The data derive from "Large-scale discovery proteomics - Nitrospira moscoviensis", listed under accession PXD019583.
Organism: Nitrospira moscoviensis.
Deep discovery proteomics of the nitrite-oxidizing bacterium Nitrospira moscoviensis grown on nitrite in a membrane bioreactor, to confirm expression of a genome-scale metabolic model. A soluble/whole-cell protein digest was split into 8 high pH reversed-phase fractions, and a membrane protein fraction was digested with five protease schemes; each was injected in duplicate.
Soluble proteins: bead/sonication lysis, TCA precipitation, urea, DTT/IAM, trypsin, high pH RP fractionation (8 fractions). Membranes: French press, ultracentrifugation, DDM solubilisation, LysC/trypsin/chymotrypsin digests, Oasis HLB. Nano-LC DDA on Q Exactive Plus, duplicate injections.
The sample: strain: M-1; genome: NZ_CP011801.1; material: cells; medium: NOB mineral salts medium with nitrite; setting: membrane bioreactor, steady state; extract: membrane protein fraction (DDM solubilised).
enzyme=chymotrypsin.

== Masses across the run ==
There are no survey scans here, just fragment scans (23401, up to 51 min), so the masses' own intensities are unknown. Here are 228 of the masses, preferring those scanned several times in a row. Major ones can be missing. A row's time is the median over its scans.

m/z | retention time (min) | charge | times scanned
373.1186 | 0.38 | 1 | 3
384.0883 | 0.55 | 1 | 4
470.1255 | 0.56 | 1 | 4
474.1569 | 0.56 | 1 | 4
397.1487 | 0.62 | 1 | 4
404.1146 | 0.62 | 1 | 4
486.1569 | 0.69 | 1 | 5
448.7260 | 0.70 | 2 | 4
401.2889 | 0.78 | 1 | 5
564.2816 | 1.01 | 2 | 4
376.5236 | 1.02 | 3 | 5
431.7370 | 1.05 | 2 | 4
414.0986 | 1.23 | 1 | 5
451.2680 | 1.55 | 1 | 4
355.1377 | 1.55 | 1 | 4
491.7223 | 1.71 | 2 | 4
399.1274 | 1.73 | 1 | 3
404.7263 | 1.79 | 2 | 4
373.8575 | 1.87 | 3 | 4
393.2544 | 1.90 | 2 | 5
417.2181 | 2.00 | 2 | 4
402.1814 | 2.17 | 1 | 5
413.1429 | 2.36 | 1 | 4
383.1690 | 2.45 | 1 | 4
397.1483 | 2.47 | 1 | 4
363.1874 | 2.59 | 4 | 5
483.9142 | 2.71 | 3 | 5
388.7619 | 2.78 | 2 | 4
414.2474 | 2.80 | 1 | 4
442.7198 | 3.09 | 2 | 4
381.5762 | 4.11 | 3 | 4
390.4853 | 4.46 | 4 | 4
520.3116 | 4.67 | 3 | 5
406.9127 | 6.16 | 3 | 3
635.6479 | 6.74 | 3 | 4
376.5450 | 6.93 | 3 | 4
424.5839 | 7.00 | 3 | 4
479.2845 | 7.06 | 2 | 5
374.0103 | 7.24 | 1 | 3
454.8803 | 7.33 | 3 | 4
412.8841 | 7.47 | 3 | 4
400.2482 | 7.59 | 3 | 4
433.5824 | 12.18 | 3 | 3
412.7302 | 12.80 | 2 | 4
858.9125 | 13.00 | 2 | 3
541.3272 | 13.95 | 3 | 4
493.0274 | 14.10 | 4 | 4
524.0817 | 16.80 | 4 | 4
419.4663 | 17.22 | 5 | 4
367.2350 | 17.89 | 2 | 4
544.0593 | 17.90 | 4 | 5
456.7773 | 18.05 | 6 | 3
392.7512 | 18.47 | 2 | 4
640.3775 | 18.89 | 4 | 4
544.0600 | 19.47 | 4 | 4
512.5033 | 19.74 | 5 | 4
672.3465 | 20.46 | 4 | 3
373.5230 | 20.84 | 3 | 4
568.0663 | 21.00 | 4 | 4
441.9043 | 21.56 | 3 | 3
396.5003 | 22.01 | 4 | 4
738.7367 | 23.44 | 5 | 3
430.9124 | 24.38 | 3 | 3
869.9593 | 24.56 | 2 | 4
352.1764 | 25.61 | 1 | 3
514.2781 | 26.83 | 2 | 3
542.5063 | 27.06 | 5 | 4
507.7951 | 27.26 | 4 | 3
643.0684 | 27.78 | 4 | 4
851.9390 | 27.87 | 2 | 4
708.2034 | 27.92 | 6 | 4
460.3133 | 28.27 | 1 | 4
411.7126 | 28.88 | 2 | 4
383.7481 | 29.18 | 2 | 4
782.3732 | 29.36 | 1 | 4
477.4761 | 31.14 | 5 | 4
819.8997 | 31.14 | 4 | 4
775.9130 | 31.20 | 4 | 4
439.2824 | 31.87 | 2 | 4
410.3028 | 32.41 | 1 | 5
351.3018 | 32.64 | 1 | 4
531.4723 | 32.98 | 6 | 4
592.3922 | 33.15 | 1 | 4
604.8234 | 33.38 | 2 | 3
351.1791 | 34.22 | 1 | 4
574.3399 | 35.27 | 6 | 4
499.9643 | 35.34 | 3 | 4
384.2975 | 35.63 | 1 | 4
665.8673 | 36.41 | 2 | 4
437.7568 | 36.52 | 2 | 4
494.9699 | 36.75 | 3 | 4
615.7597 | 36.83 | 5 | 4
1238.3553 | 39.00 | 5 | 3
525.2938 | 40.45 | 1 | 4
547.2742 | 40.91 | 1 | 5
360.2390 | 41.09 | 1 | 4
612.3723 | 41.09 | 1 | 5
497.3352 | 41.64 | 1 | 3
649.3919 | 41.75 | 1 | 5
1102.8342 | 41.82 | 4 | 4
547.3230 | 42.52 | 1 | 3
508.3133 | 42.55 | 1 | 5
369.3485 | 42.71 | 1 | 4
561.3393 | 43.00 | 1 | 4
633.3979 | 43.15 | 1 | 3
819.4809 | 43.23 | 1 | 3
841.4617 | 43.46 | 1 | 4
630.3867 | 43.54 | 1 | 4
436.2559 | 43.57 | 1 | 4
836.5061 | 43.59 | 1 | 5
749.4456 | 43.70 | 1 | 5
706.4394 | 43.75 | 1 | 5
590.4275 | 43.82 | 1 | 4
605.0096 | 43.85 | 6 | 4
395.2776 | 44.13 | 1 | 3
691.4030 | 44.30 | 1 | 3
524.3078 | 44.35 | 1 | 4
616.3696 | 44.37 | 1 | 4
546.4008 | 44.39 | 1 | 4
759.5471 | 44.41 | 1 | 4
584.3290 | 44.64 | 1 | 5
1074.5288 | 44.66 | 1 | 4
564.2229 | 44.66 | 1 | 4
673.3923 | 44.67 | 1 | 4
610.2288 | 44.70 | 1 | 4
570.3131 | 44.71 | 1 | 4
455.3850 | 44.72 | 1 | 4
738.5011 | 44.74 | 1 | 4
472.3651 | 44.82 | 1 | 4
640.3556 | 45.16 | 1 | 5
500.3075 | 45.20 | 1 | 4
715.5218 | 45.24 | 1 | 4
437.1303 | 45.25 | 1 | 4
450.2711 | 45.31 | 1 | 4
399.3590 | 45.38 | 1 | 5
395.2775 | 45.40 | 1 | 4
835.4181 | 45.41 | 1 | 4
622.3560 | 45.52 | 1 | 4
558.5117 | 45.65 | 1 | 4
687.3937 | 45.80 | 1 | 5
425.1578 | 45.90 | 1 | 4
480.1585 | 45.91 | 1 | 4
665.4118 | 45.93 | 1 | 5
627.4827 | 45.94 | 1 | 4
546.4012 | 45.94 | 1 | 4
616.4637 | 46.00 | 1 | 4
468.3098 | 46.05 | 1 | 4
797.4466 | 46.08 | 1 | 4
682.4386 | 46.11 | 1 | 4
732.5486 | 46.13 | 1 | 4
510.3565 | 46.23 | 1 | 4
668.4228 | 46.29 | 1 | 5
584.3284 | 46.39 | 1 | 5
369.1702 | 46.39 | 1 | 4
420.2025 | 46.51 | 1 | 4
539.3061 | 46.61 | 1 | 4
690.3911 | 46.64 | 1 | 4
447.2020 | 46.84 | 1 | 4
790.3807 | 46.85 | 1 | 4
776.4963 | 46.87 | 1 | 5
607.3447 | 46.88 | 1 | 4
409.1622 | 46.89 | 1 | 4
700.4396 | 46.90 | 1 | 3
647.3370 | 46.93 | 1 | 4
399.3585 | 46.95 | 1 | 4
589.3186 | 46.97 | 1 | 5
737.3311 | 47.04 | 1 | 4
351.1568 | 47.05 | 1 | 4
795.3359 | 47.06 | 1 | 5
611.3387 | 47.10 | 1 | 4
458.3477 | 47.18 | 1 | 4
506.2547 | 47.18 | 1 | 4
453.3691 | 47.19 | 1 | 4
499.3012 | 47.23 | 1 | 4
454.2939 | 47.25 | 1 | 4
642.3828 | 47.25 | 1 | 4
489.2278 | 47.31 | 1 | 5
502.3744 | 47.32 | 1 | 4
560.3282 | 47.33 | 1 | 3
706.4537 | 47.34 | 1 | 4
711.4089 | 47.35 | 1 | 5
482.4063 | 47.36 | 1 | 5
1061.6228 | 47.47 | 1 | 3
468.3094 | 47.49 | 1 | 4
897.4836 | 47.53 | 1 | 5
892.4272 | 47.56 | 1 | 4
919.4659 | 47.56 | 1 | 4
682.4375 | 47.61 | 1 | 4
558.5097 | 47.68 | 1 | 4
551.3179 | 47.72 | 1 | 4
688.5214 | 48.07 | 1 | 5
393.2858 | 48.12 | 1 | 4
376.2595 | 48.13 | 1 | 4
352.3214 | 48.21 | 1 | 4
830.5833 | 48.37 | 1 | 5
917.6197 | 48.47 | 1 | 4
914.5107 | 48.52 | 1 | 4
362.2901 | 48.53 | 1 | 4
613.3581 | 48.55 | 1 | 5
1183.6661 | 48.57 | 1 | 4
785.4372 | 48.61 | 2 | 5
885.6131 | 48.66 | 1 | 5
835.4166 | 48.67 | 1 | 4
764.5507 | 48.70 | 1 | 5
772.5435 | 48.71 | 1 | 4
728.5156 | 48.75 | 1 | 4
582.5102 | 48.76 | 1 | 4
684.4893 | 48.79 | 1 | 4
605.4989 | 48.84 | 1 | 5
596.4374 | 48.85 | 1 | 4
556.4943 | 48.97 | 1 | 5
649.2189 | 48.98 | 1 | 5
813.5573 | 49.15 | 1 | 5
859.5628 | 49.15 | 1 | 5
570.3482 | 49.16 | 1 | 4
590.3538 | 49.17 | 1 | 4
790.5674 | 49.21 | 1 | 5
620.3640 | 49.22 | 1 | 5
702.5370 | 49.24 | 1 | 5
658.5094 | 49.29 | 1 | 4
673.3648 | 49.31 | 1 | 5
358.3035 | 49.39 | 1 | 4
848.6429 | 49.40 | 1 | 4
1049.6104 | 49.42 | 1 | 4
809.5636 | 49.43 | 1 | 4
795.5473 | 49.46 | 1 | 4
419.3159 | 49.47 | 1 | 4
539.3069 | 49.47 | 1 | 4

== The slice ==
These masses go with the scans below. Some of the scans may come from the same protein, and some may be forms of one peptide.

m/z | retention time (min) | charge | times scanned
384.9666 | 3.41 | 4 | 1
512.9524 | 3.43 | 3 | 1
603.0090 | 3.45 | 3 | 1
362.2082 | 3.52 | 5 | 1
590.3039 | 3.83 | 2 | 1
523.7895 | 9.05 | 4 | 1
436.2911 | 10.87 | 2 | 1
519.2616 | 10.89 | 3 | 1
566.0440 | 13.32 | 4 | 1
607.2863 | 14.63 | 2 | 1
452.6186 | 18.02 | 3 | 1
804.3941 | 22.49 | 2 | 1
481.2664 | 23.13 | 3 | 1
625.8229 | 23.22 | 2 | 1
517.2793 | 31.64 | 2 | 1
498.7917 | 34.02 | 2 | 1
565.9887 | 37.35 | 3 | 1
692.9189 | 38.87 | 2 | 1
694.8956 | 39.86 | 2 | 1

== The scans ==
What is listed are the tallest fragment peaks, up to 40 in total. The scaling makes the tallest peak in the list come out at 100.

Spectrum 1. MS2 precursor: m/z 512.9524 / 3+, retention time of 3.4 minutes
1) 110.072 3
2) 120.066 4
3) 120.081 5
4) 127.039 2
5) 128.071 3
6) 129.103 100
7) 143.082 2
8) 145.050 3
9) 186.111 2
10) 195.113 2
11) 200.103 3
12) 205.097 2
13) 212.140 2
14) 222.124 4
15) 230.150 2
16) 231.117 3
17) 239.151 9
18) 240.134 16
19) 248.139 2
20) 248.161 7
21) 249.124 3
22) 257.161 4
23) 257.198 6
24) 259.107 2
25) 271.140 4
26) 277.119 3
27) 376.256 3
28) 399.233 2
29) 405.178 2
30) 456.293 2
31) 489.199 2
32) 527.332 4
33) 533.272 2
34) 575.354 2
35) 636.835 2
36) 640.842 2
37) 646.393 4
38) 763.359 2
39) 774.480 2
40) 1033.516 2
Putative IDs:
1) KQFETEKAAQKKT (99%)
Protein: Small ribosomal subunit protein bS16 (rpsP, A0A0K2GGK0)
Peak labels:
1) 110.072 3 n/a
2) 120.066 4 y1
3) 120.081 5 b2-H2O(2+)
4) 127.039 2 n/a
5) 128.071 3 n/a
6) 129.103 100 n/a
7) 143.082 2 n/a
8) 145.050 3 n/a
9) 186.111 2 n/a
10) 195.113 2 n/a
11) 200.103 3 n/a
12) 205.097 2 n/a
13) 212.140 2 n/a
14) 222.124 4 n/a
15) 230.150 2 y2-H2O
16) 231.117 3 n/a
17) 239.151 9 b2-H2O
18) 240.134 16 b2-NH3
19) 248.139 2 n/a
20) 248.161 7 y2
21) 249.124 3 n/a
22) 257.161 4 b2
23) 257.198 6 n/a
24) 259.107 2 n/a
25) 271.140 4 AAQ internal
26) 277.119 3 n/a
27) 376.256 3 y3
28) 399.233 2 KAAQ internal
29) 405.178 2 QFE internal
30) 456.293 2 AQKK internal
31) 489.199 2 n/a
32) 527.332 4 n/a
33) 533.272 2 b4
34) 575.354 2 y5
35) 636.835 2 b11-NH3(2+)
36) 640.842 2 y11(2+)
37) 646.393 4 y6
38) 763.359 2 b6
39) 774.480 2 y7
40) 1033.516 2 b9

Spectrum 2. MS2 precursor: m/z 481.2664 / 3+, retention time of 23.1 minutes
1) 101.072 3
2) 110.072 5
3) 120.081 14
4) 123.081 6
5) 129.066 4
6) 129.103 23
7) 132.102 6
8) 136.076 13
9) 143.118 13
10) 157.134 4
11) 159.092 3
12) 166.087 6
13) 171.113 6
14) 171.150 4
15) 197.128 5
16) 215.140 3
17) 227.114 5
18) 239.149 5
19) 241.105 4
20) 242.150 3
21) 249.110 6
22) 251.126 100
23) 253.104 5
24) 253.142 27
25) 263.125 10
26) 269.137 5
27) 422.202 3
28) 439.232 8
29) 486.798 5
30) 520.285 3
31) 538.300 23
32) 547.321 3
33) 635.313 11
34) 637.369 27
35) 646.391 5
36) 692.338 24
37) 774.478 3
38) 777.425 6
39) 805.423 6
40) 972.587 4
Putative IDs:
1) SRYLDGIVVRTY (99%)
Protein: Ornithine carbamoyltransferase (argF, A0A0K2G776)
Peak labels:
1) 101.072 3 n/a
2) 110.072 5 n/a
3) 120.081 14 n/a
4) 123.081 6 n/a
5) 129.066 4 n/a
6) 129.103 23 n/a
7) 132.102 6 n/a
8) 136.076 13 Imm-Y
9) 143.118 13 n/a
10) 157.134 4 n/a
11) 159.092 3 n/a
12) 166.087 6 n/a
13) 171.113 6 n/a
14) 171.150 4 n/a
15) 197.128 5 n/a
16) 215.140 3 n/a
17) 227.114 5 b2-NH3
18) 239.149 5 n/a
19) 241.105 4 n/a
20) 242.150 3 n/a
21) 249.110 6 n/a
22) 251.126 100 n/a
23) 253.104 5 n/a
24) 253.142 27 n/a
25) 263.125 10 n/a
26) 269.137 5 n/a
27) 422.202 3 y3-NH3
28) 439.232 8 y3
29) 486.798 5 n/a
30) 520.285 3 b4
31) 538.300 23 y4
32) 547.321 3 n/a
33) 635.313 11 b5
34) 637.369 27 y5
35) 646.391 5 n/a
36) 692.338 24 b6
37) 774.478 3 n/a
38) 777.425 6 a7
39) 805.423 6 b7
40) 972.587 4 n/a

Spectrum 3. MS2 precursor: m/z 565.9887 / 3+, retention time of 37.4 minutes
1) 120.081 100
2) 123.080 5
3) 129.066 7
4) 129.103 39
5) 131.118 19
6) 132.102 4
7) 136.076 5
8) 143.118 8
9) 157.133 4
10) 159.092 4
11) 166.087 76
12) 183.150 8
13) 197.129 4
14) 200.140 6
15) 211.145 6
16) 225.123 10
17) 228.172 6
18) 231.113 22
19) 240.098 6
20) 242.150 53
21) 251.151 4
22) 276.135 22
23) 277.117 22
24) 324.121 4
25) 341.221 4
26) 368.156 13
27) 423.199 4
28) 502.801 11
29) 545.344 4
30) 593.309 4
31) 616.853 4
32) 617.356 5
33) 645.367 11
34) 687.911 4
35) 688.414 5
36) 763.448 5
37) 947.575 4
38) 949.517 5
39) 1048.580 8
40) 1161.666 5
Putative IDs:
1) IQVKDILHGIDGIQF (99%)
Protein: PhoH-like protein (ybeZ, A0A0K2GJL4)
Peak labels:
1) 120.081 100 Imm-F
2) 123.080 5 n/a
3) 129.066 7 n/a
4) 129.103 39 n/a
5) 131.118 19 n/a
6) 132.102 4 n/a
7) 136.076 5 n/a
8) 143.118 8 n/a
9) 157.133 4 n/a
10) 159.092 4 n/a
11) 166.087 76 y1
12) 183.150 8 n/a
13) 197.129 4 n/a
14) 200.140 6 n/a
15) 211.145 6 n/a
16) 225.123 10 b2-NH3
17) 228.172 6 VK internal
18) 231.113 22 n/a
19) 240.098 6 n/a
20) 242.150 53 b2
21) 251.151 4 LH internal
22) 276.135 22 y2-H2O
23) 277.117 22 y2-NH3
24) 324.121 4 n/a
25) 341.221 4 b3
26) 368.156 13 n/a
27) 423.199 4 HGID internal
28) 502.801 11 b9(2+)
29) 545.344 4 n/a
30) 593.309 4 n/a
31) 616.853 4 b11(2+)
32) 617.356 5 b11(2+) iso1
33) 645.367 11 b12(2+)
34) 687.911 4 n/a
35) 688.414 5 n/a
36) 763.448 5 n/a
37) 947.575 4 b8
38) 949.517 5 n/a
39) 1048.580 8 n/a
40) 1161.666 5 n/a

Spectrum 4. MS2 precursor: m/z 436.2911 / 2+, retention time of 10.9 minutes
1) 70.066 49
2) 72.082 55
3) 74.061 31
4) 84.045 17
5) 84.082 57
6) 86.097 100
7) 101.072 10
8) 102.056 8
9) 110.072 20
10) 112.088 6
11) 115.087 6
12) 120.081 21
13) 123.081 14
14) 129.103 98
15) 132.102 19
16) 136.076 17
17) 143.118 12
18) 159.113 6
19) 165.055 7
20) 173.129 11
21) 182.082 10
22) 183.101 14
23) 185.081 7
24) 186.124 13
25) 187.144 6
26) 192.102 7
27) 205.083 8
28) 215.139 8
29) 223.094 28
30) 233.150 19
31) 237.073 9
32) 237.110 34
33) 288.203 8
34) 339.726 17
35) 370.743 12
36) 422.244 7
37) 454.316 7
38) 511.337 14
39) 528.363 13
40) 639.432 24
Putative IDs:
1) RLLAGKTL (98%)
Protein: Ornithine carbamoyltransferase (argF, A0A0K2G776)
Peak labels:
1) 70.066 49 n/a
2) 72.082 55 n/a
3) 74.061 31 Imm-T
4) 84.045 17 n/a
5) 84.082 57 Imm-K-NH3
6) 86.097 100 Imm-L/I
7) 101.072 10 n/a
8) 102.056 8 n/a
9) 110.072 20 n/a
10) 112.088 6 Imm-R-NH3
11) 115.087 6 n/a
12) 120.081 21 n/a
13) 123.081 14 n/a
14) 129.103 98 n/a
15) 132.102 19 y1
16) 136.076 17 n/a
17) 143.118 12 n/a
18) 159.113 6 n/a
19) 165.055 7 n/a
20) 173.129 11 n/a
21) 182.082 10 n/a
22) 183.101 14 n/a
23) 185.081 7 n/a
24) 186.124 13 n/a
25) 187.144 6 n/a
26) 192.102 7 n/a
27) 205.083 8 n/a
28) 215.139 8 y2-H2O
29) 223.094 28 n/a
30) 233.150 19 y2
31) 237.073 9 n/a
32) 237.110 34 n/a
33) 288.203 8 n/a
34) 339.726 17 n/a
35) 370.743 12 b7(2+)
36) 422.244 7 n/a
37) 454.316 7 b4
38) 511.337 14 b5
39) 528.363 13 n/a
40) 639.432 24 b6

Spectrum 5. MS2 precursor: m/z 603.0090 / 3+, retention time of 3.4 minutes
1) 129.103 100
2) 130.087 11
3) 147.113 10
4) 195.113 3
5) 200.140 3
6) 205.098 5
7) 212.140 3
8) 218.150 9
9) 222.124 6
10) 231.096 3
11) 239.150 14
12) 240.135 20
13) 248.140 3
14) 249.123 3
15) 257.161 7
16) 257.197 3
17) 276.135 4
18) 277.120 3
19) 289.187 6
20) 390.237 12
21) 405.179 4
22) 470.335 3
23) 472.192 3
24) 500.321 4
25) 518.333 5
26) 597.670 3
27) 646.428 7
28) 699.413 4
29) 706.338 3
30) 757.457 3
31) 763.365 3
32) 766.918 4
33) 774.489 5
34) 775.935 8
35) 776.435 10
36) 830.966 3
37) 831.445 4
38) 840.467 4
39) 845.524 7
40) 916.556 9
Relative to scan 1, this peptide measures about 270.17 Da heavier. Recurring here: scan 1's b2 and b6. Shifted by that mass: scan 1's y1 to 390.24 (y4 here), y2 to 518.33 (y5 here), y3 to 646.43 (y6 here), y5 to 845.52 (y8 here), y6 to 916.56 (y9 here).
Putative IDs:
1) KQFETEKAAQKKTAAK (99%)
Protein: Small ribosomal subunit protein bS16 (rpsP, A0A0K2GGK0)
Peak labels:
1) 129.103 100 y1-H2O
2) 130.087 11 y1-NH3
3) 147.113 10 y1
4) 195.113 3 n/a
5) 200.140 3 y2-H2O
6) 205.098 5 n/a
7) 212.140 3 n/a
8) 218.150 9 y2
9) 222.124 6 n/a
10) 231.096 3 ET internal
11) 239.150 14 b2-H2O
12) 240.135 20 b2-NH3
13) 248.140 3 QF-CO internal
14) 249.123 3 FE-CO internal
15) 257.161 7 b2
16) 257.197 3 KK internal
17) 276.135 4 QF internal
18) 277.120 3 FE internal
19) 289.187 6 y3
20) 390.237 12 y4
21) 405.179 4 QFE internal
22) 470.335 3 n/a
23) 472.192 3 n/a
24) 500.321 4 y5-H2O
25) 518.333 5 y5
26) 597.670 3 n/a
27) 646.428 7 y6
28) 699.413 4 n/a
29) 706.338 3 n/a
30) 757.457 3 y7-NH3
31) 763.365 3 b6
32) 766.918 4 y14-H2O(2+)
33) 774.489 5 y7
34) 775.935 8 y14(2+)
35) 776.435 10 y14(2+) iso1
36) 830.966 3 b15(2+)
37) 831.445 4 y15-NH3(2+)
38) 840.467 4 n/a
39) 845.524 7 y8
40) 916.556 9 y9

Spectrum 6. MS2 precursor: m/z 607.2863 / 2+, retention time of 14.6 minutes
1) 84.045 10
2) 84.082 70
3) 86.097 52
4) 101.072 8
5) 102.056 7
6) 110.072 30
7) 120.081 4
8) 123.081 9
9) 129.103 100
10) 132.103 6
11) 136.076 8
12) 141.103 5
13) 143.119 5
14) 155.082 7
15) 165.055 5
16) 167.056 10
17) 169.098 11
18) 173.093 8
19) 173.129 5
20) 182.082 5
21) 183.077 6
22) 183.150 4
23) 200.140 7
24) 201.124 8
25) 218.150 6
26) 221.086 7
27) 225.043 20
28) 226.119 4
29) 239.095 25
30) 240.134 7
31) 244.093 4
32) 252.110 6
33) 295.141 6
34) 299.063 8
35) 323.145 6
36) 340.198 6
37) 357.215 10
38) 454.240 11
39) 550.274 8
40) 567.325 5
Putative IDs:
1) EAGM(ox)NQLGGHAL (70%)
Protein: Ornithine carbamoyltransferase (argF, A0A0K2G776), if the peptide is right
Peak labels:
1) 84.045 10 Imm-E-H2O
2) 84.082 70 n/a
3) 86.097 52 Imm-L/I
4) 101.072 8 Imm-Q
5) 102.056 7 a1
6) 110.072 30 Imm-H
7) 120.081 4 n/a
8) 123.081 9 n/a
9) 129.103 100 n/a
10) 132.103 6 y1
11) 136.076 8 n/a
12) 141.103 5 n/a
13) 143.119 5 n/a
14) 155.082 7 n/a
15) 165.055 5 n/a
16) 167.056 10 n/a
17) 169.098 11 n/a
18) 173.093 8 a2
19) 173.129 5 n/a
20) 182.082 5 n/a
21) 183.077 6 b2-H2O
22) 183.150 4 n/a
23) 200.140 7 n/a
24) 201.124 8 n/a
25) 218.150 6 n/a
26) 221.086 7 n/a
27) 225.043 20 n/a
28) 226.119 4 n/a
29) 239.095 25 n/a
30) 240.134 7 n/a
31) 244.093 4 n/a
32) 252.110 6 GGH internal
33) 295.141 6 n/a
34) 299.063 8 n/a
35) 323.145 6 GGHA internal
36) 340.198 6 y3
37) 357.215 10 n/a
38) 454.240 11 y5
39) 550.274 8 n/a
40) 567.325 5 y6

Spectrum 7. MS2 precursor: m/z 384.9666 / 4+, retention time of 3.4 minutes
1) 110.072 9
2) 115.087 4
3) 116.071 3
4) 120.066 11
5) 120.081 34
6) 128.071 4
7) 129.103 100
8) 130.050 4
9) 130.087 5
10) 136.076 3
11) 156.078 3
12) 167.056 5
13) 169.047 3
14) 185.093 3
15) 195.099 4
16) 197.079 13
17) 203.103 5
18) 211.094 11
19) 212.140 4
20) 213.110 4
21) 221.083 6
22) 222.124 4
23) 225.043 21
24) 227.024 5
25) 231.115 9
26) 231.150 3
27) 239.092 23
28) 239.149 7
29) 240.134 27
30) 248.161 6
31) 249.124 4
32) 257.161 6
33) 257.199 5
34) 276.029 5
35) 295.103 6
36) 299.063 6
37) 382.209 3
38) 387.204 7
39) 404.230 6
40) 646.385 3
The same neutral mass as scan 1, in a different charge state and at about the same time. Recurring here: that scan's b2, y1, y2 and y6.
Putative IDs:
1) KQFETEKAAQKKT (90%)
Protein: Small ribosomal subunit protein bS16 (rpsP, A0A0K2GGK0)
Peak labels:
1) 110.072 9 n/a
2) 115.087 4 n/a
3) 116.071 3 y2-NH3(2+)
4) 120.066 11 y1
5) 120.081 34 Imm-F
6) 128.071 4 n/a
7) 129.103 100 n/a
8) 130.050 4 n/a
9) 130.087 5 n/a
10) 136.076 3 n/a
11) 156.078 3 n/a
12) 167.056 5 n/a
13) 169.047 3 n/a
14) 185.093 3 n/a
15) 195.099 4 n/a
16) 197.079 13 n/a
17) 203.103 5 n/a
18) 211.094 11 n/a
19) 212.140 4 n/a
20) 213.110 4 n/a
21) 221.083 6 n/a
22) 222.124 4 n/a
23) 225.043 21 n/a
24) 227.024 5 n/a
25) 231.115 9 n/a
26) 231.150 3 n/a
27) 239.092 23 n/a
28) 239.149 7 b2-H2O
29) 240.134 27 b2-NH3
30) 248.161 6 y2
31) 249.124 4 n/a
32) 257.161 6 b2
33) 257.199 5 n/a
34) 276.029 5 n/a
35) 295.103 6 n/a
36) 299.063 6 n/a
37) 382.209 3 n/a
38) 387.204 7 b3-NH3
39) 404.230 6 b3
40) 646.385 3 y6

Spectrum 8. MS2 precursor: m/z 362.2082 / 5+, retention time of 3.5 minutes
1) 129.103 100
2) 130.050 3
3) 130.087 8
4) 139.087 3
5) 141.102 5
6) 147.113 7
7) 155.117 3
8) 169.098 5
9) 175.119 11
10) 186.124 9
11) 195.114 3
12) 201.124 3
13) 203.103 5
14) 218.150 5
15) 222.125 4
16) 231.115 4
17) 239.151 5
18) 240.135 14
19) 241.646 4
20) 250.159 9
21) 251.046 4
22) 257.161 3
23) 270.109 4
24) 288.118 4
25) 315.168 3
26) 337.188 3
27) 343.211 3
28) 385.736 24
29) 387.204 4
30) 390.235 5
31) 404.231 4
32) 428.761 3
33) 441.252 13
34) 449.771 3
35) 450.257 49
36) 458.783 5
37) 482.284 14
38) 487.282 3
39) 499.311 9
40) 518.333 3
Same neutral mass as scan 5, in a different charge state and at about the same time. Shared peaks include scan 5's b2, y1, y2, y4 and y5.
Putative IDs:
1) KQFETEKAAQKKTAAK (90%)
Protein: Small ribosomal subunit protein bS16 (rpsP, A0A0K2GGK0)
Peak labels:
1) 129.103 100 y1-H2O
2) 130.050 3 n/a
3) 130.087 8 y1-NH3
4) 139.087 3 n/a
5) 141.102 5 n/a
6) 147.113 7 y1
7) 155.117 3 n/a
8) 169.098 5 n/a
9) 175.119 11 n/a
10) 186.124 9 n/a
11) 195.114 3 n/a
12) 201.124 3 y2-NH3
13) 203.103 5 n/a
14) 218.150 5 y2
15) 222.125 4 n/a
16) 231.115 4 n/a
17) 239.151 5 b2-H2O
18) 240.135 14 b2-NH3
19) 241.646 4 n/a
20) 250.159 9 n/a
21) 251.046 4 n/a
22) 257.161 3 b2
23) 270.109 4 n/a
24) 288.118 4 n/a
25) 315.168 3 n/a
26) 337.188 3 n/a
27) 343.211 3 n/a
28) 385.736 24 n/a
29) 387.204 4 b3-NH3
30) 390.235 5 y4
31) 404.231 4 b3
32) 428.761 3 n/a
33) 441.252 13 n/a
34) 449.771 3 n/a
35) 450.257 49 n/a
36) 458.783 5 y9(2+)
37) 482.284 14 n/a
38) 487.282 3 n/a
39) 499.311 9 n/a
40) 518.333 3 y5

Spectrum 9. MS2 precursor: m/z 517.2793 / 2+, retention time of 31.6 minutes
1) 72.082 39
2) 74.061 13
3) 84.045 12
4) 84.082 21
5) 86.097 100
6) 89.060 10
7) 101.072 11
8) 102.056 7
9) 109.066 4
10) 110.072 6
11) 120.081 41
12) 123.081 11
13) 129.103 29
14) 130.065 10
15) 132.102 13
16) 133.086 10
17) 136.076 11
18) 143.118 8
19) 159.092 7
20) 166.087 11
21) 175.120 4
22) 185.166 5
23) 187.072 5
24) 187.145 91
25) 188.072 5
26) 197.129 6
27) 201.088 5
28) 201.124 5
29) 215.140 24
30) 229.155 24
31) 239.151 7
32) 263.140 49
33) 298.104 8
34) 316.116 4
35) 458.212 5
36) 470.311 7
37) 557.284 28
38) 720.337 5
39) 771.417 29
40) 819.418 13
Putative IDs:
1) TLVRWDPF (99%)
Protein: Heat shock protein, Hsp20 family (NITMOv2_2089, A0A0K2GC20)
Peak labels:
1) 72.082 39 Imm-V
2) 74.061 13 a1
3) 84.045 12 n/a
4) 84.082 21 n/a
5) 86.097 100 Imm-L/I
6) 89.060 10 n/a
7) 101.072 11 n/a
8) 102.056 7 n/a
9) 109.066 4 n/a
10) 110.072 6 n/a
11) 120.081 41 Imm-F
12) 123.081 11 n/a
13) 129.103 29 n/a
14) 130.065 10 n/a
15) 132.102 13 n/a
16) 133.086 10 n/a
17) 136.076 11 n/a
18) 143.118 8 n/a
19) 159.092 7 Imm-W
20) 166.087 11 y1
21) 175.120 4 n/a
22) 185.166 5 n/a
23) 187.072 5 n/a
24) 187.145 91 a2
25) 188.072 5 n/a
26) 197.129 6 b2-H2O
27) 201.088 5 n/a
28) 201.124 5 n/a
29) 215.140 24 b2
30) 229.155 24 n/a
31) 239.151 7 n/a
32) 263.140 49 y2
33) 298.104 8 n/a
34) 316.116 4 n/a
35) 458.212 5 n/a
36) 470.311 7 b4
37) 557.284 28 VRWD internal
38) 720.337 5 n/a
39) 771.417 29 b6
40) 819.418 13 y6

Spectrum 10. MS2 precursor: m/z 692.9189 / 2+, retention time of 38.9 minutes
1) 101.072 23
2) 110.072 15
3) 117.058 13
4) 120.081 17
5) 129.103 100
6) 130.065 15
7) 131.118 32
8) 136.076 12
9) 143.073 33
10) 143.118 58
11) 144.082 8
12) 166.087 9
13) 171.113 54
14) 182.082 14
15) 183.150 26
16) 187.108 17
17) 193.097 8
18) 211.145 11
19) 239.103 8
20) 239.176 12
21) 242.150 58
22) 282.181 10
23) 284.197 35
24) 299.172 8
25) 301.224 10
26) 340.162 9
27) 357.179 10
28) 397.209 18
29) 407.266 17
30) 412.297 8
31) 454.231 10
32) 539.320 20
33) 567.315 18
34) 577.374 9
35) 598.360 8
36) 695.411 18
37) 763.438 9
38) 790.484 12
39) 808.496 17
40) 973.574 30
Putative IDs:
1) GILQPIADGLKLF (90%)
Protein: NADH-quinone oxidoreductase subunit H (nuoH, A0A0K2G7P7)
Peak labels:
1) 101.072 23 Imm-Q
2) 110.072 15 n/a
3) 117.058 13 n/a
4) 120.081 17 Imm-F
5) 129.103 100 n/a
6) 130.065 15 n/a
7) 131.118 32 n/a
8) 136.076 12 n/a
9) 143.073 33 n/a
10) 143.118 58 a2
11) 144.082 8 n/a
12) 166.087 9 y1
13) 171.113 54 b2
14) 182.082 14 n/a
15) 183.150 26 n/a
16) 187.108 17 n/a
17) 193.097 8 n/a
18) 211.145 11 n/a
19) 239.103 8 n/a
20) 239.176 12 n/a
21) 242.150 58 n/a
22) 282.181 10 PIA internal
23) 284.197 35 b3
24) 299.172 8 n/a
25) 301.224 10 n/a
26) 340.162 9 n/a
27) 357.179 10 IADG internal
28) 397.209 18 PIAD internal
29) 407.266 17 y3
30) 412.297 8 n/a
31) 454.231 10 PIADG internal
32) 539.320 20 n/a
33) 567.315 18 PIADGL internal
34) 577.374 9 y5
35) 598.360 8 n/a
36) 695.411 18 n/a
37) 763.438 9 y7
38) 790.484 12 n/a
39) 808.496 17 n/a
40) 973.574 30 y9

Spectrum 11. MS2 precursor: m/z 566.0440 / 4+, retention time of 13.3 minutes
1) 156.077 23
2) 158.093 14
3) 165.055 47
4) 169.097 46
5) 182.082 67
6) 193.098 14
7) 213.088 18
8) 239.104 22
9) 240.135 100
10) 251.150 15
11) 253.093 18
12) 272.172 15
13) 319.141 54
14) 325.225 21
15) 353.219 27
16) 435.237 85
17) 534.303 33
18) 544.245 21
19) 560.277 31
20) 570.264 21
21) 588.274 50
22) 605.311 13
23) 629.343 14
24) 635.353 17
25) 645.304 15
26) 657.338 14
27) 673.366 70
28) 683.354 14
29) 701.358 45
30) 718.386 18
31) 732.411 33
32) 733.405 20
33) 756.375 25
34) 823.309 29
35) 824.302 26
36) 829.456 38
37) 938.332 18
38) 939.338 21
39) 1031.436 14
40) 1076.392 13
Putative IDs:
1) EKLKQEEQSRSADPTVPRY (90%)
Protein: Lipoprotein (NITMOv2_1127, A0A0K2G9C8)
Peak labels:
1) 156.077 23 n/a
2) 158.093 14 n/a
3) 165.055 47 n/a
4) 169.097 46 n/a
5) 182.082 67 y1
6) 193.098 14 n/a
7) 213.088 18 n/a
8) 239.104 22 n/a
9) 240.135 100 b2-H2O
10) 251.150 15 n/a
11) 253.093 18 n/a
12) 272.172 15 n/a
13) 319.141 54 n/a
14) 325.225 21 n/a
15) 353.219 27 b3-H2O
16) 435.237 85 y3
17) 534.303 33 y4
18) 544.245 21 n/a
19) 560.277 31 n/a
20) 570.264 21 n/a
21) 588.274 50 n/a
22) 605.311 13 n/a
23) 629.343 14 n/a
24) 635.353 17 y5
25) 645.304 15 n/a
26) 657.338 14 n/a
27) 673.366 70 n/a
28) 683.354 14 n/a
29) 701.358 45 n/a
30) 718.386 18 n/a
31) 732.411 33 y6
32) 733.405 20 n/a
33) 756.375 25 b13-H2O(2+)
34) 823.309 29 n/a
35) 824.302 26 n/a
36) 829.456 38 n/a
37) 938.332 18 n/a
38) 939.338 21 n/a
39) 1031.436 14 n/a
40) 1076.392 13 n/a

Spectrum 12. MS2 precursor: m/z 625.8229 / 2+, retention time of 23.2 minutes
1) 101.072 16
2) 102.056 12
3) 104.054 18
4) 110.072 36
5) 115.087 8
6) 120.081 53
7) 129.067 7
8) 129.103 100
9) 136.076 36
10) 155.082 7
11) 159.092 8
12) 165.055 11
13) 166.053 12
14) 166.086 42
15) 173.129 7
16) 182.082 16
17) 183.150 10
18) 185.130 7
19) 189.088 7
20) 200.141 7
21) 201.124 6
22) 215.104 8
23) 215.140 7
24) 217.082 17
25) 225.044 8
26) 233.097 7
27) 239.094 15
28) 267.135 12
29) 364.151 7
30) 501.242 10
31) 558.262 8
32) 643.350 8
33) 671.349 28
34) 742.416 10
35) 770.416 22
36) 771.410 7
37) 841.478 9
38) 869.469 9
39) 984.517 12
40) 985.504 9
Putative IDs:
1) TRQDGIVVDTF (99%)
Protein: Bifunctional uridylyltransferase/uridylyl-removing enzyme (glnD, A0A0K2GAR8)
Peak labels:
1) 101.072 16 Imm-Q
2) 102.056 12 n/a
3) 104.054 18 n/a
4) 110.072 36 n/a
5) 115.087 8 n/a
6) 120.081 53 Imm-F
7) 129.067 7 n/a
8) 129.103 100 n/a
9) 136.076 36 n/a
10) 155.082 7 n/a
11) 159.092 8 n/a
12) 165.055 11 n/a
13) 166.053 12 n/a
14) 166.086 42 y1
15) 173.129 7 n/a
16) 182.082 16 n/a
17) 183.150 10 n/a
18) 185.130 7 n/a
19) 189.088 7 n/a
20) 200.141 7 n/a
21) 201.124 6 n/a
22) 215.104 8 n/a
23) 215.140 7 n/a
24) 217.082 17 n/a
25) 225.044 8 n/a
26) 233.097 7 n/a
27) 239.094 15 n/a
28) 267.135 12 y2
29) 364.151 7 y3-H2O
30) 501.242 10 b4
31) 558.262 8 b5
32) 643.350 8 a6
33) 671.349 28 b6
34) 742.416 10 a7
35) 770.416 22 b7
36) 771.410 7 n/a
37) 841.478 9 n/a
38) 869.469 9 n/a
39) 984.517 12 b9
40) 985.504 9 n/a

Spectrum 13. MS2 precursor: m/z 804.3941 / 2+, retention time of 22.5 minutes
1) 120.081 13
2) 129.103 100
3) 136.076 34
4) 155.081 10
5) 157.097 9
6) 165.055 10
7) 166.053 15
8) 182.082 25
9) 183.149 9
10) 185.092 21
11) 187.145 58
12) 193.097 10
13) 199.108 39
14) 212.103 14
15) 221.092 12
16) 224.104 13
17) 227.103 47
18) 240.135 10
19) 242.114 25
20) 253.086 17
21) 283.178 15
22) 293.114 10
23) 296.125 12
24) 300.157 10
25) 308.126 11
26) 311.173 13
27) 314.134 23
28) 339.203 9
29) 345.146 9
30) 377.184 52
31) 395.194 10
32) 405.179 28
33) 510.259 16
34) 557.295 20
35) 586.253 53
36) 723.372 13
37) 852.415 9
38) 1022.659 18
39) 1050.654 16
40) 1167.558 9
Putative IDs:
1) TLPESVEEGGVKAEY (90%)
Protein: Heat shock protein, Hsp20 family (NITMOv2_2089, A0A0K2GC20)
Peak labels:
1) 120.081 13 n/a
2) 129.103 100 n/a
3) 136.076 34 Imm-Y
4) 155.081 10 n/a
5) 157.097 9 n/a
6) 165.055 10 n/a
7) 166.053 15 n/a
8) 182.082 25 y1
9) 183.149 9 n/a
10) 185.092 21 n/a
11) 187.145 58 a2
12) 193.097 10 n/a
13) 199.108 39 n/a
14) 212.103 14 n/a
15) 221.092 12 n/a
16) 224.104 13 n/a
17) 227.103 47 n/a
18) 240.135 10 n/a
19) 242.114 25 n/a
20) 253.086 17 n/a
21) 283.178 15 n/a
22) 293.114 10 y2-H2O
23) 296.125 12 PES-H2O internal
24) 300.157 10 n/a
25) 308.126 11 n/a
26) 311.173 13 n/a
27) 314.134 23 PES internal
28) 339.203 9 n/a
29) 345.146 9 n/a
30) 377.184 52 n/a
31) 395.194 10 n/a
32) 405.179 28 n/a
33) 510.259 16 y4
34) 557.295 20 n/a
35) 586.253 53 n/a
36) 723.372 13 y7
37) 852.415 9 y8
38) 1022.659 18 n/a
39) 1050.654 16 n/a
40) 1167.558 9 y11

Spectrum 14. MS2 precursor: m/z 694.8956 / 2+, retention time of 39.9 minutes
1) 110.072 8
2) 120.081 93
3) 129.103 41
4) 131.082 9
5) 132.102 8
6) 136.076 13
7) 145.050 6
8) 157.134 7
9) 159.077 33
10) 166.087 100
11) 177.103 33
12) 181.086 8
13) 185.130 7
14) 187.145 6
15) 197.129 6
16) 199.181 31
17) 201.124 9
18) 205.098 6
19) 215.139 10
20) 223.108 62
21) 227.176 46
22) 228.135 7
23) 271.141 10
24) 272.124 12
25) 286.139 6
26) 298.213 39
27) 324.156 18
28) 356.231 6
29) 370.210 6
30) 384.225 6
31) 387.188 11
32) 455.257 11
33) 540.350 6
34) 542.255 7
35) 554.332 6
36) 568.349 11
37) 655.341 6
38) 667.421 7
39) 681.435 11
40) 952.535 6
Putative IDs:
1) LLALGGGVVGDITGF (99%)
Protein: 3-dehydroquinate synthase (aroB, A0A0K2G9M9)
Peak labels:
1) 110.072 8 n/a
2) 120.081 93 Imm-F
3) 129.103 41 n/a
4) 131.082 9 TG-CO internal
5) 132.102 8 n/a
6) 136.076 13 n/a
7) 145.050 6 n/a
8) 157.134 7 LA-CO internal
9) 159.077 33 TG internal
10) 166.087 100 y1
11) 177.103 33 n/a
12) 181.086 8 n/a
13) 185.130 7 LA internal
14) 187.145 6 IT-CO internal
15) 197.129 6 IT-H2O internal
16) 199.181 31 a2
17) 201.124 9 n/a
18) 205.098 6 y2-H2O
19) 215.139 10 IT internal
20) 223.108 62 y2
21) 227.176 46 b2
22) 228.135 7 LGG internal
23) 271.141 10 GGGV internal
24) 272.124 12 VGD internal
25) 286.139 6 GDI internal
26) 298.213 39 b3
27) 324.156 18 y3
28) 356.231 6 n/a
29) 370.210 6 n/a
30) 384.225 6 n/a
31) 387.188 11 GDIT internal
32) 455.257 11 n/a
33) 540.350 6 n/a
34) 542.255 7 n/a
35) 554.332 6 n/a
36) 568.349 11 n/a
37) 655.341 6 n/a
38) 667.421 7 n/a
39) 681.435 11 b8
40) 952.535 6 n/a

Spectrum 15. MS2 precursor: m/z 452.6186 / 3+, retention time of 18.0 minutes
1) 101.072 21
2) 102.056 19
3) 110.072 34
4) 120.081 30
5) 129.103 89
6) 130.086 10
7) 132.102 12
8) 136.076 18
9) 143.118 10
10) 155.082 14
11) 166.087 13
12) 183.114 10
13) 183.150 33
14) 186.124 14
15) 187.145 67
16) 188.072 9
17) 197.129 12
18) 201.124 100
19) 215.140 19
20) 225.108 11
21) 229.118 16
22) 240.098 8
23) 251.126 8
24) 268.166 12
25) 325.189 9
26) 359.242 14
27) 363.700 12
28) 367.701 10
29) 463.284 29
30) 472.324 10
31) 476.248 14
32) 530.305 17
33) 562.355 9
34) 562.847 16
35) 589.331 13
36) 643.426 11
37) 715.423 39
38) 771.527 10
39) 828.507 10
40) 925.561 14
Putative IDs:
1) TIQEIKGRLKGL (90%)
Protein: Ornithine carbamoyltransferase (argF, A0A0K2G776)
Peak labels:
1) 101.072 21 Imm-Q
2) 102.056 19 Imm-E
3) 110.072 34 n/a
4) 120.081 30 n/a
5) 129.103 89 n/a
6) 130.086 10 n/a
7) 132.102 12 y1
8) 136.076 18 n/a
9) 143.118 10 n/a
10) 155.082 14 n/a
11) 166.087 13 n/a
12) 183.114 10 n/a
13) 183.150 33 n/a
14) 186.124 14 n/a
15) 187.145 67 a2
16) 188.072 9 n/a
17) 197.129 12 b2-H2O
18) 201.124 100 n/a
19) 215.140 19 b2
20) 225.108 11 n/a
21) 229.118 16 n/a
22) 240.098 8 n/a
23) 251.126 8 n/a
24) 268.166 12 n/a
25) 325.189 9 b3-H2O
26) 359.242 14 n/a
27) 363.700 12 n/a
28) 367.701 10 n/a
29) 463.284 29 n/a
30) 472.324 10 n/a
31) 476.248 14 n/a
32) 530.305 17 n/a
33) 562.355 9 y10-H2O(2+)
34) 562.847 16 y10-NH3(2+)
35) 589.331 13 n/a
36) 643.426 11 y6
37) 715.423 39 n/a
38) 771.527 10 y7
39) 828.507 10 n/a
40) 925.561 14 n/a

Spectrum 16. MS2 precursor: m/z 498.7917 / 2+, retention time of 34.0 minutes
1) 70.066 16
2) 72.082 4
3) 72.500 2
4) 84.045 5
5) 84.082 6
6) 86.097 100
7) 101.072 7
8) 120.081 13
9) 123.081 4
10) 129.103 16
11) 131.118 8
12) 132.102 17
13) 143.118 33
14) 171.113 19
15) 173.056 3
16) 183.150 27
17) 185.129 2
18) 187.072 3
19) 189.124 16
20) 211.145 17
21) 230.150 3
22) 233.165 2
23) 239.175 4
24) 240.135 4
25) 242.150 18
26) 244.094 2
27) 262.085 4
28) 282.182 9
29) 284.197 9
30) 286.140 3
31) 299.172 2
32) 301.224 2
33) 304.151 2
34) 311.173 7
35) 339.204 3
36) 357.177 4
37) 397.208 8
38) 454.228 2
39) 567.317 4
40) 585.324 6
Relative to scan 10, the neutral mass is about 388.25 Da lighter. Shared peaks include that scan's b2 and b3. Shifted by that mass: scan 10's y5 to 189.12 (y2 here), y9 to 585.32 (y6 here).
Putative IDs:
1) GILQPIADGL (95%)
Protein: NADH-quinone oxidoreductase subunit H (nuoH, A0A0K2G7P7)
Peak labels:
1) 70.066 16 Imm-P
2) 72.082 4 n/a
3) 72.500 2 n/a
4) 84.045 5 Imm-Q-NH3
5) 84.082 6 n/a
6) 86.097 100 Imm-L/I
7) 101.072 7 Imm-Q
8) 120.081 13 n/a
9) 123.081 4 n/a
10) 129.103 16 n/a
11) 131.118 8 n/a
12) 132.102 17 y1
13) 143.118 33 a2
14) 171.113 19 b2
15) 173.056 3 DG internal
16) 183.150 27 PI-CO internal
17) 185.129 2 IA internal
18) 187.072 3 AD internal
19) 189.124 16 y2
20) 211.145 17 PI internal
21) 230.150 3 n/a
22) 233.165 2 n/a
23) 239.175 4 n/a
24) 240.135 4 n/a
25) 242.150 18 LQ internal
26) 244.094 2 ADG internal
27) 262.085 4 n/a
28) 282.182 9 PIA internal
29) 284.197 9 b3
30) 286.140 3 y3-H2O
31) 299.172 2 n/a
32) 301.224 2 n/a
33) 304.151 2 y3
34) 311.173 7 n/a
35) 339.204 3 LQP internal
36) 357.177 4 y4-H2O
37) 397.208 8 PIAD internal
38) 454.228 2 PIADG internal
39) 567.317 4 y6-H2O
40) 585.324 6 y6

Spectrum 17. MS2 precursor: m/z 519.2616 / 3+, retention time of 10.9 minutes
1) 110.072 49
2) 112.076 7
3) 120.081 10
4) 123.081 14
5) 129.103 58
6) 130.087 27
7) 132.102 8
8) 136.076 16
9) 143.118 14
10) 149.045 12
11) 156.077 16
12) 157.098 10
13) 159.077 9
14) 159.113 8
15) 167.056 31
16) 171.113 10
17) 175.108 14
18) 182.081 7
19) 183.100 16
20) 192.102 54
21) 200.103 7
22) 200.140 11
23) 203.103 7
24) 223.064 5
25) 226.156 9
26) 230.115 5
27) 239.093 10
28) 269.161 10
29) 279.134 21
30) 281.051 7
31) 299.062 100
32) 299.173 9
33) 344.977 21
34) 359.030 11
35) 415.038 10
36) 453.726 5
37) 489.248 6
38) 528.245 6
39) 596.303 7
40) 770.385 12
Putative IDs:
1) VAQVDSSVGGKTGVDH (85%)
Protein: 3-dehydroquinate synthase (aroB, A0A0K2G9M9)
Peak labels:
1) 110.072 49 Imm-H
2) 112.076 7 n/a
3) 120.081 10 n/a
4) 123.081 14 n/a
5) 129.103 58 n/a
6) 130.087 27 n/a
7) 132.102 8 n/a
8) 136.076 16 n/a
9) 143.118 14 a2
10) 149.045 12 n/a
11) 156.077 16 y1
12) 157.098 10 n/a
13) 159.077 9 n/a
14) 159.113 8 n/a
15) 167.056 31 n/a
16) 171.113 10 b2
17) 175.108 14 n/a
18) 182.081 7 n/a
19) 183.100 16 n/a
20) 192.102 54 n/a
21) 200.103 7 n/a
22) 200.140 11 n/a
23) 203.103 7 n/a
24) 223.064 5 n/a
25) 226.156 9 n/a
26) 230.115 5 n/a
27) 239.093 10 n/a
28) 269.161 10 n/a
29) 279.134 21 n/a
30) 281.051 7 n/a
31) 299.062 100 n/a
32) 299.173 9 b3
33) 344.977 21 n/a
34) 359.030 11 n/a
35) 415.038 10 n/a
36) 453.726 5 n/a
37) 489.248 6 n/a
38) 528.245 6 y5
39) 596.303 7 n/a
40) 770.385 12 y8

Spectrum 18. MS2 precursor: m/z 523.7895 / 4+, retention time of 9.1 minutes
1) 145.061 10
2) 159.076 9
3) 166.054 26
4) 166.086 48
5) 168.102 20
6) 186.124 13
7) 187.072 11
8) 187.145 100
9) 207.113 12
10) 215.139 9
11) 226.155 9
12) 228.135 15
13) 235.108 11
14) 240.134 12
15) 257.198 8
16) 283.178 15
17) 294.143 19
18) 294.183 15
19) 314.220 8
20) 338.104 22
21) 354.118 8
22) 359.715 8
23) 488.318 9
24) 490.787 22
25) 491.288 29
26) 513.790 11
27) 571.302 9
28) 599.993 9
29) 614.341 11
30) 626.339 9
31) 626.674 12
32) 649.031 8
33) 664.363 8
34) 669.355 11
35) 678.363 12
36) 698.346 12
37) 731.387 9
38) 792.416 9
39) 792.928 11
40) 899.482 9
Putative IDs:
1) TLQGERRQEKEEKGKKF picked at isotope +1 (60%)
Protein: Heat shock protein, Hsp20 family (NITMOv2_2089, A0A0K2GC20), if the peptide is right
Peak labels:
1) 145.061 10 n/a
2) 159.076 9 n/a
3) 166.054 26 n/a
4) 166.086 48 y1
5) 168.102 20 n/a
6) 186.124 13 n/a
7) 187.072 11 n/a
8) 187.145 100 a2
9) 207.113 12 n/a
10) 215.139 9 b2
11) 226.155 9 n/a
12) 228.135 15 n/a
13) 235.108 11 n/a
14) 240.134 12 n/a
15) 257.198 8 n/a
16) 283.178 15 n/a
17) 294.143 19 n/a
18) 294.183 15 y2
19) 314.220 8 KGK internal
20) 338.104 22 n/a
21) 354.118 8 n/a
22) 359.715 8 y6-H2O(2+)
23) 488.318 9 n/a
24) 490.787 22 n/a
25) 491.288 29 n/a
26) 513.790 11 n/a
27) 571.302 9 n/a
28) 599.993 9 b15(3+)
29) 614.341 11 n/a
30) 626.339 9 y15(3+)
31) 626.674 12 y15(3+) iso1
32) 649.031 8 n/a
33) 664.363 8 n/a
34) 669.355 11 b11-H2O(2+)
35) 678.363 12 b11(2+)
36) 698.346 12 n/a
37) 731.387 9 n/a
38) 792.416 9 n/a
39) 792.928 11 n/a
40) 899.482 9 b15(2+)

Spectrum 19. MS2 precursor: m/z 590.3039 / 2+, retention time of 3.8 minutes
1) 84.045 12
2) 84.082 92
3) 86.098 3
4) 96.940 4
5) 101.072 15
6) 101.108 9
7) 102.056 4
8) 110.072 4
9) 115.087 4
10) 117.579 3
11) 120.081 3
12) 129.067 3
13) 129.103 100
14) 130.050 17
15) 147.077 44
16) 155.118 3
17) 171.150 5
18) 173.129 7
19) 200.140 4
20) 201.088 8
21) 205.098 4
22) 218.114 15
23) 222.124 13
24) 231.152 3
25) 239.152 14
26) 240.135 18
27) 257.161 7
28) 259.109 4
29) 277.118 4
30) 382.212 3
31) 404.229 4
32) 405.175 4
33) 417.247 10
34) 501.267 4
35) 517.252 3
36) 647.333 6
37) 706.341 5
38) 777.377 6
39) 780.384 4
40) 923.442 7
Against scan 1, this peptide measures about 357.24 Da lighter. Shared peaks include scan 1's b2. Shifted by that mass: that scan's y5 to 218.11 (y2 here), y7 to 417.25 (y4 here).
Putative IDs:
1) KQFETEKAAQ (99%)
Protein: Small ribosomal subunit protein bS16 (rpsP, A0A0K2GGK0)
Peak labels:
1) 84.045 12 Imm-E-H2O
2) 84.082 92 Imm-K-NH3
3) 86.098 3 n/a
4) 96.940 4 n/a
5) 101.072 15 Imm-Q
6) 101.108 9 a1
7) 102.056 4 Imm-E
8) 110.072 4 n/a
9) 115.087 4 n/a
10) 117.579 3 n/a
11) 120.081 3 Imm-F
12) 129.067 3 y1-H2O
13) 129.103 100 n/a
14) 130.050 17 y1-NH3
15) 147.077 44 y1
16) 155.118 3 n/a
17) 171.150 5 n/a
18) 173.129 7 n/a
19) 200.140 4 n/a
20) 201.088 8 y2-NH3
21) 205.098 4 n/a
22) 218.114 15 y2
23) 222.124 13 n/a
24) 231.152 3 n/a
25) 239.152 14 b2-H2O
26) 240.135 18 b2-NH3
27) 257.161 7 b2
28) 259.109 4 n/a
29) 277.118 4 n/a
30) 382.212 3 n/a
31) 404.229 4 b3
32) 405.175 4 QFE internal
33) 417.247 10 y4
34) 501.267 4 n/a
35) 517.252 3 y9-H2O(2+)
36) 647.333 6 y6
37) 706.341 5 n/a
38) 777.377 6 n/a
39) 780.384 4 n/a
40) 923.442 7 y8

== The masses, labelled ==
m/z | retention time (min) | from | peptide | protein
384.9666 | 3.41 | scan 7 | KQFETEKAAQKKT | rpsP
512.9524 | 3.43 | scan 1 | KQFETEKAAQKKT | rpsP
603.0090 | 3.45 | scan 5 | KQFETEKAAQKKTAAK | rpsP
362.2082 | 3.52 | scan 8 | KQFETEKAAQKKTAAK | rpsP
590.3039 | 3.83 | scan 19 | KQFETEKAAQ | rpsP
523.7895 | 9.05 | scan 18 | TLQGERRQEKEEKGKKF picked at isotope +1 (uncertain) | Heat shock protein, Hsp20 family (A0A0K2GC20), if the peptide is right
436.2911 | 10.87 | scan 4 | RLLAGKTL | argF
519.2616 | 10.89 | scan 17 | VAQVDSSVGGKTGVDH | aroB
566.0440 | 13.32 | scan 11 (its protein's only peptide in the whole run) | EKLKQEEQSRSADPTVPRY | Lipoprotein (A0A0K2G9C8) (rests on one peptide)
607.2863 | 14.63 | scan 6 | EAGM(ox)NQLGGHAL (uncertain) | argF, if the peptide is right
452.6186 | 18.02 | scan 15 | TIQEIKGRLKGL | argF
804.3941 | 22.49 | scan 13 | TLPESVEEGGVKAEY | Heat shock protein, Hsp20 family (A0A0K2GC20)
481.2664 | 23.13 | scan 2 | SRYLDGIVVRTY | argF
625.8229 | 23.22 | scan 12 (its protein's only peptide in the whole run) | TRQDGIVVDTF | glnD (rests on one peptide)
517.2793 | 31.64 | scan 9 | TLVRWDPF | Heat shock protein, Hsp20 family (A0A0K2GC20)
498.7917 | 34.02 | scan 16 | GILQPIADGL | nuoH
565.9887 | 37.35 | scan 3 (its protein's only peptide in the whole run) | IQVKDILHGIDGIQF | ybeZ (rests on one peptide)
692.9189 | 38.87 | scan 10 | GILQPIADGLKLF | nuoH
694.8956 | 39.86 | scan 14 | LLALGGGVVGDITGF | aroB

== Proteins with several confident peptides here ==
- Scans 1, 5, 7, 8 and 19: 3 peptides of Small ribosomal subunit protein bS16 (rpsP, A0A0K2GGK0). These scans cover residues 81-96 of its 96 residues.
- Scans 2, 4 and 15: 3 peptides of Ornithine carbamoyltransferase (argF, A0A0K2G776). These scans cover residues 50-57, 107-118 and 153-164 of its 325 residues. Scan 6 may belong here too.
- Scans 9 and 13: 2 peptides of Heat shock protein, Hsp20 family (NITMOv2_2089, A0A0K2GC20). These scans cover residues 2-9 and 109-123 of its 148 residues. Scan 18 may belong here too.
- Scans 10 and 16: 2 peptides of NADH-quinone oxidoreductase subunit H (nuoH, A0A0K2G7P7). These scans cover residues 53-65 of its 358 residues.
- Scans 14 and 17: 2 peptides of 3-dehydroquinate synthase (aroB, A0A0K2G9M9). These scans cover residues 103-117 and 136-151 of its 376 residues.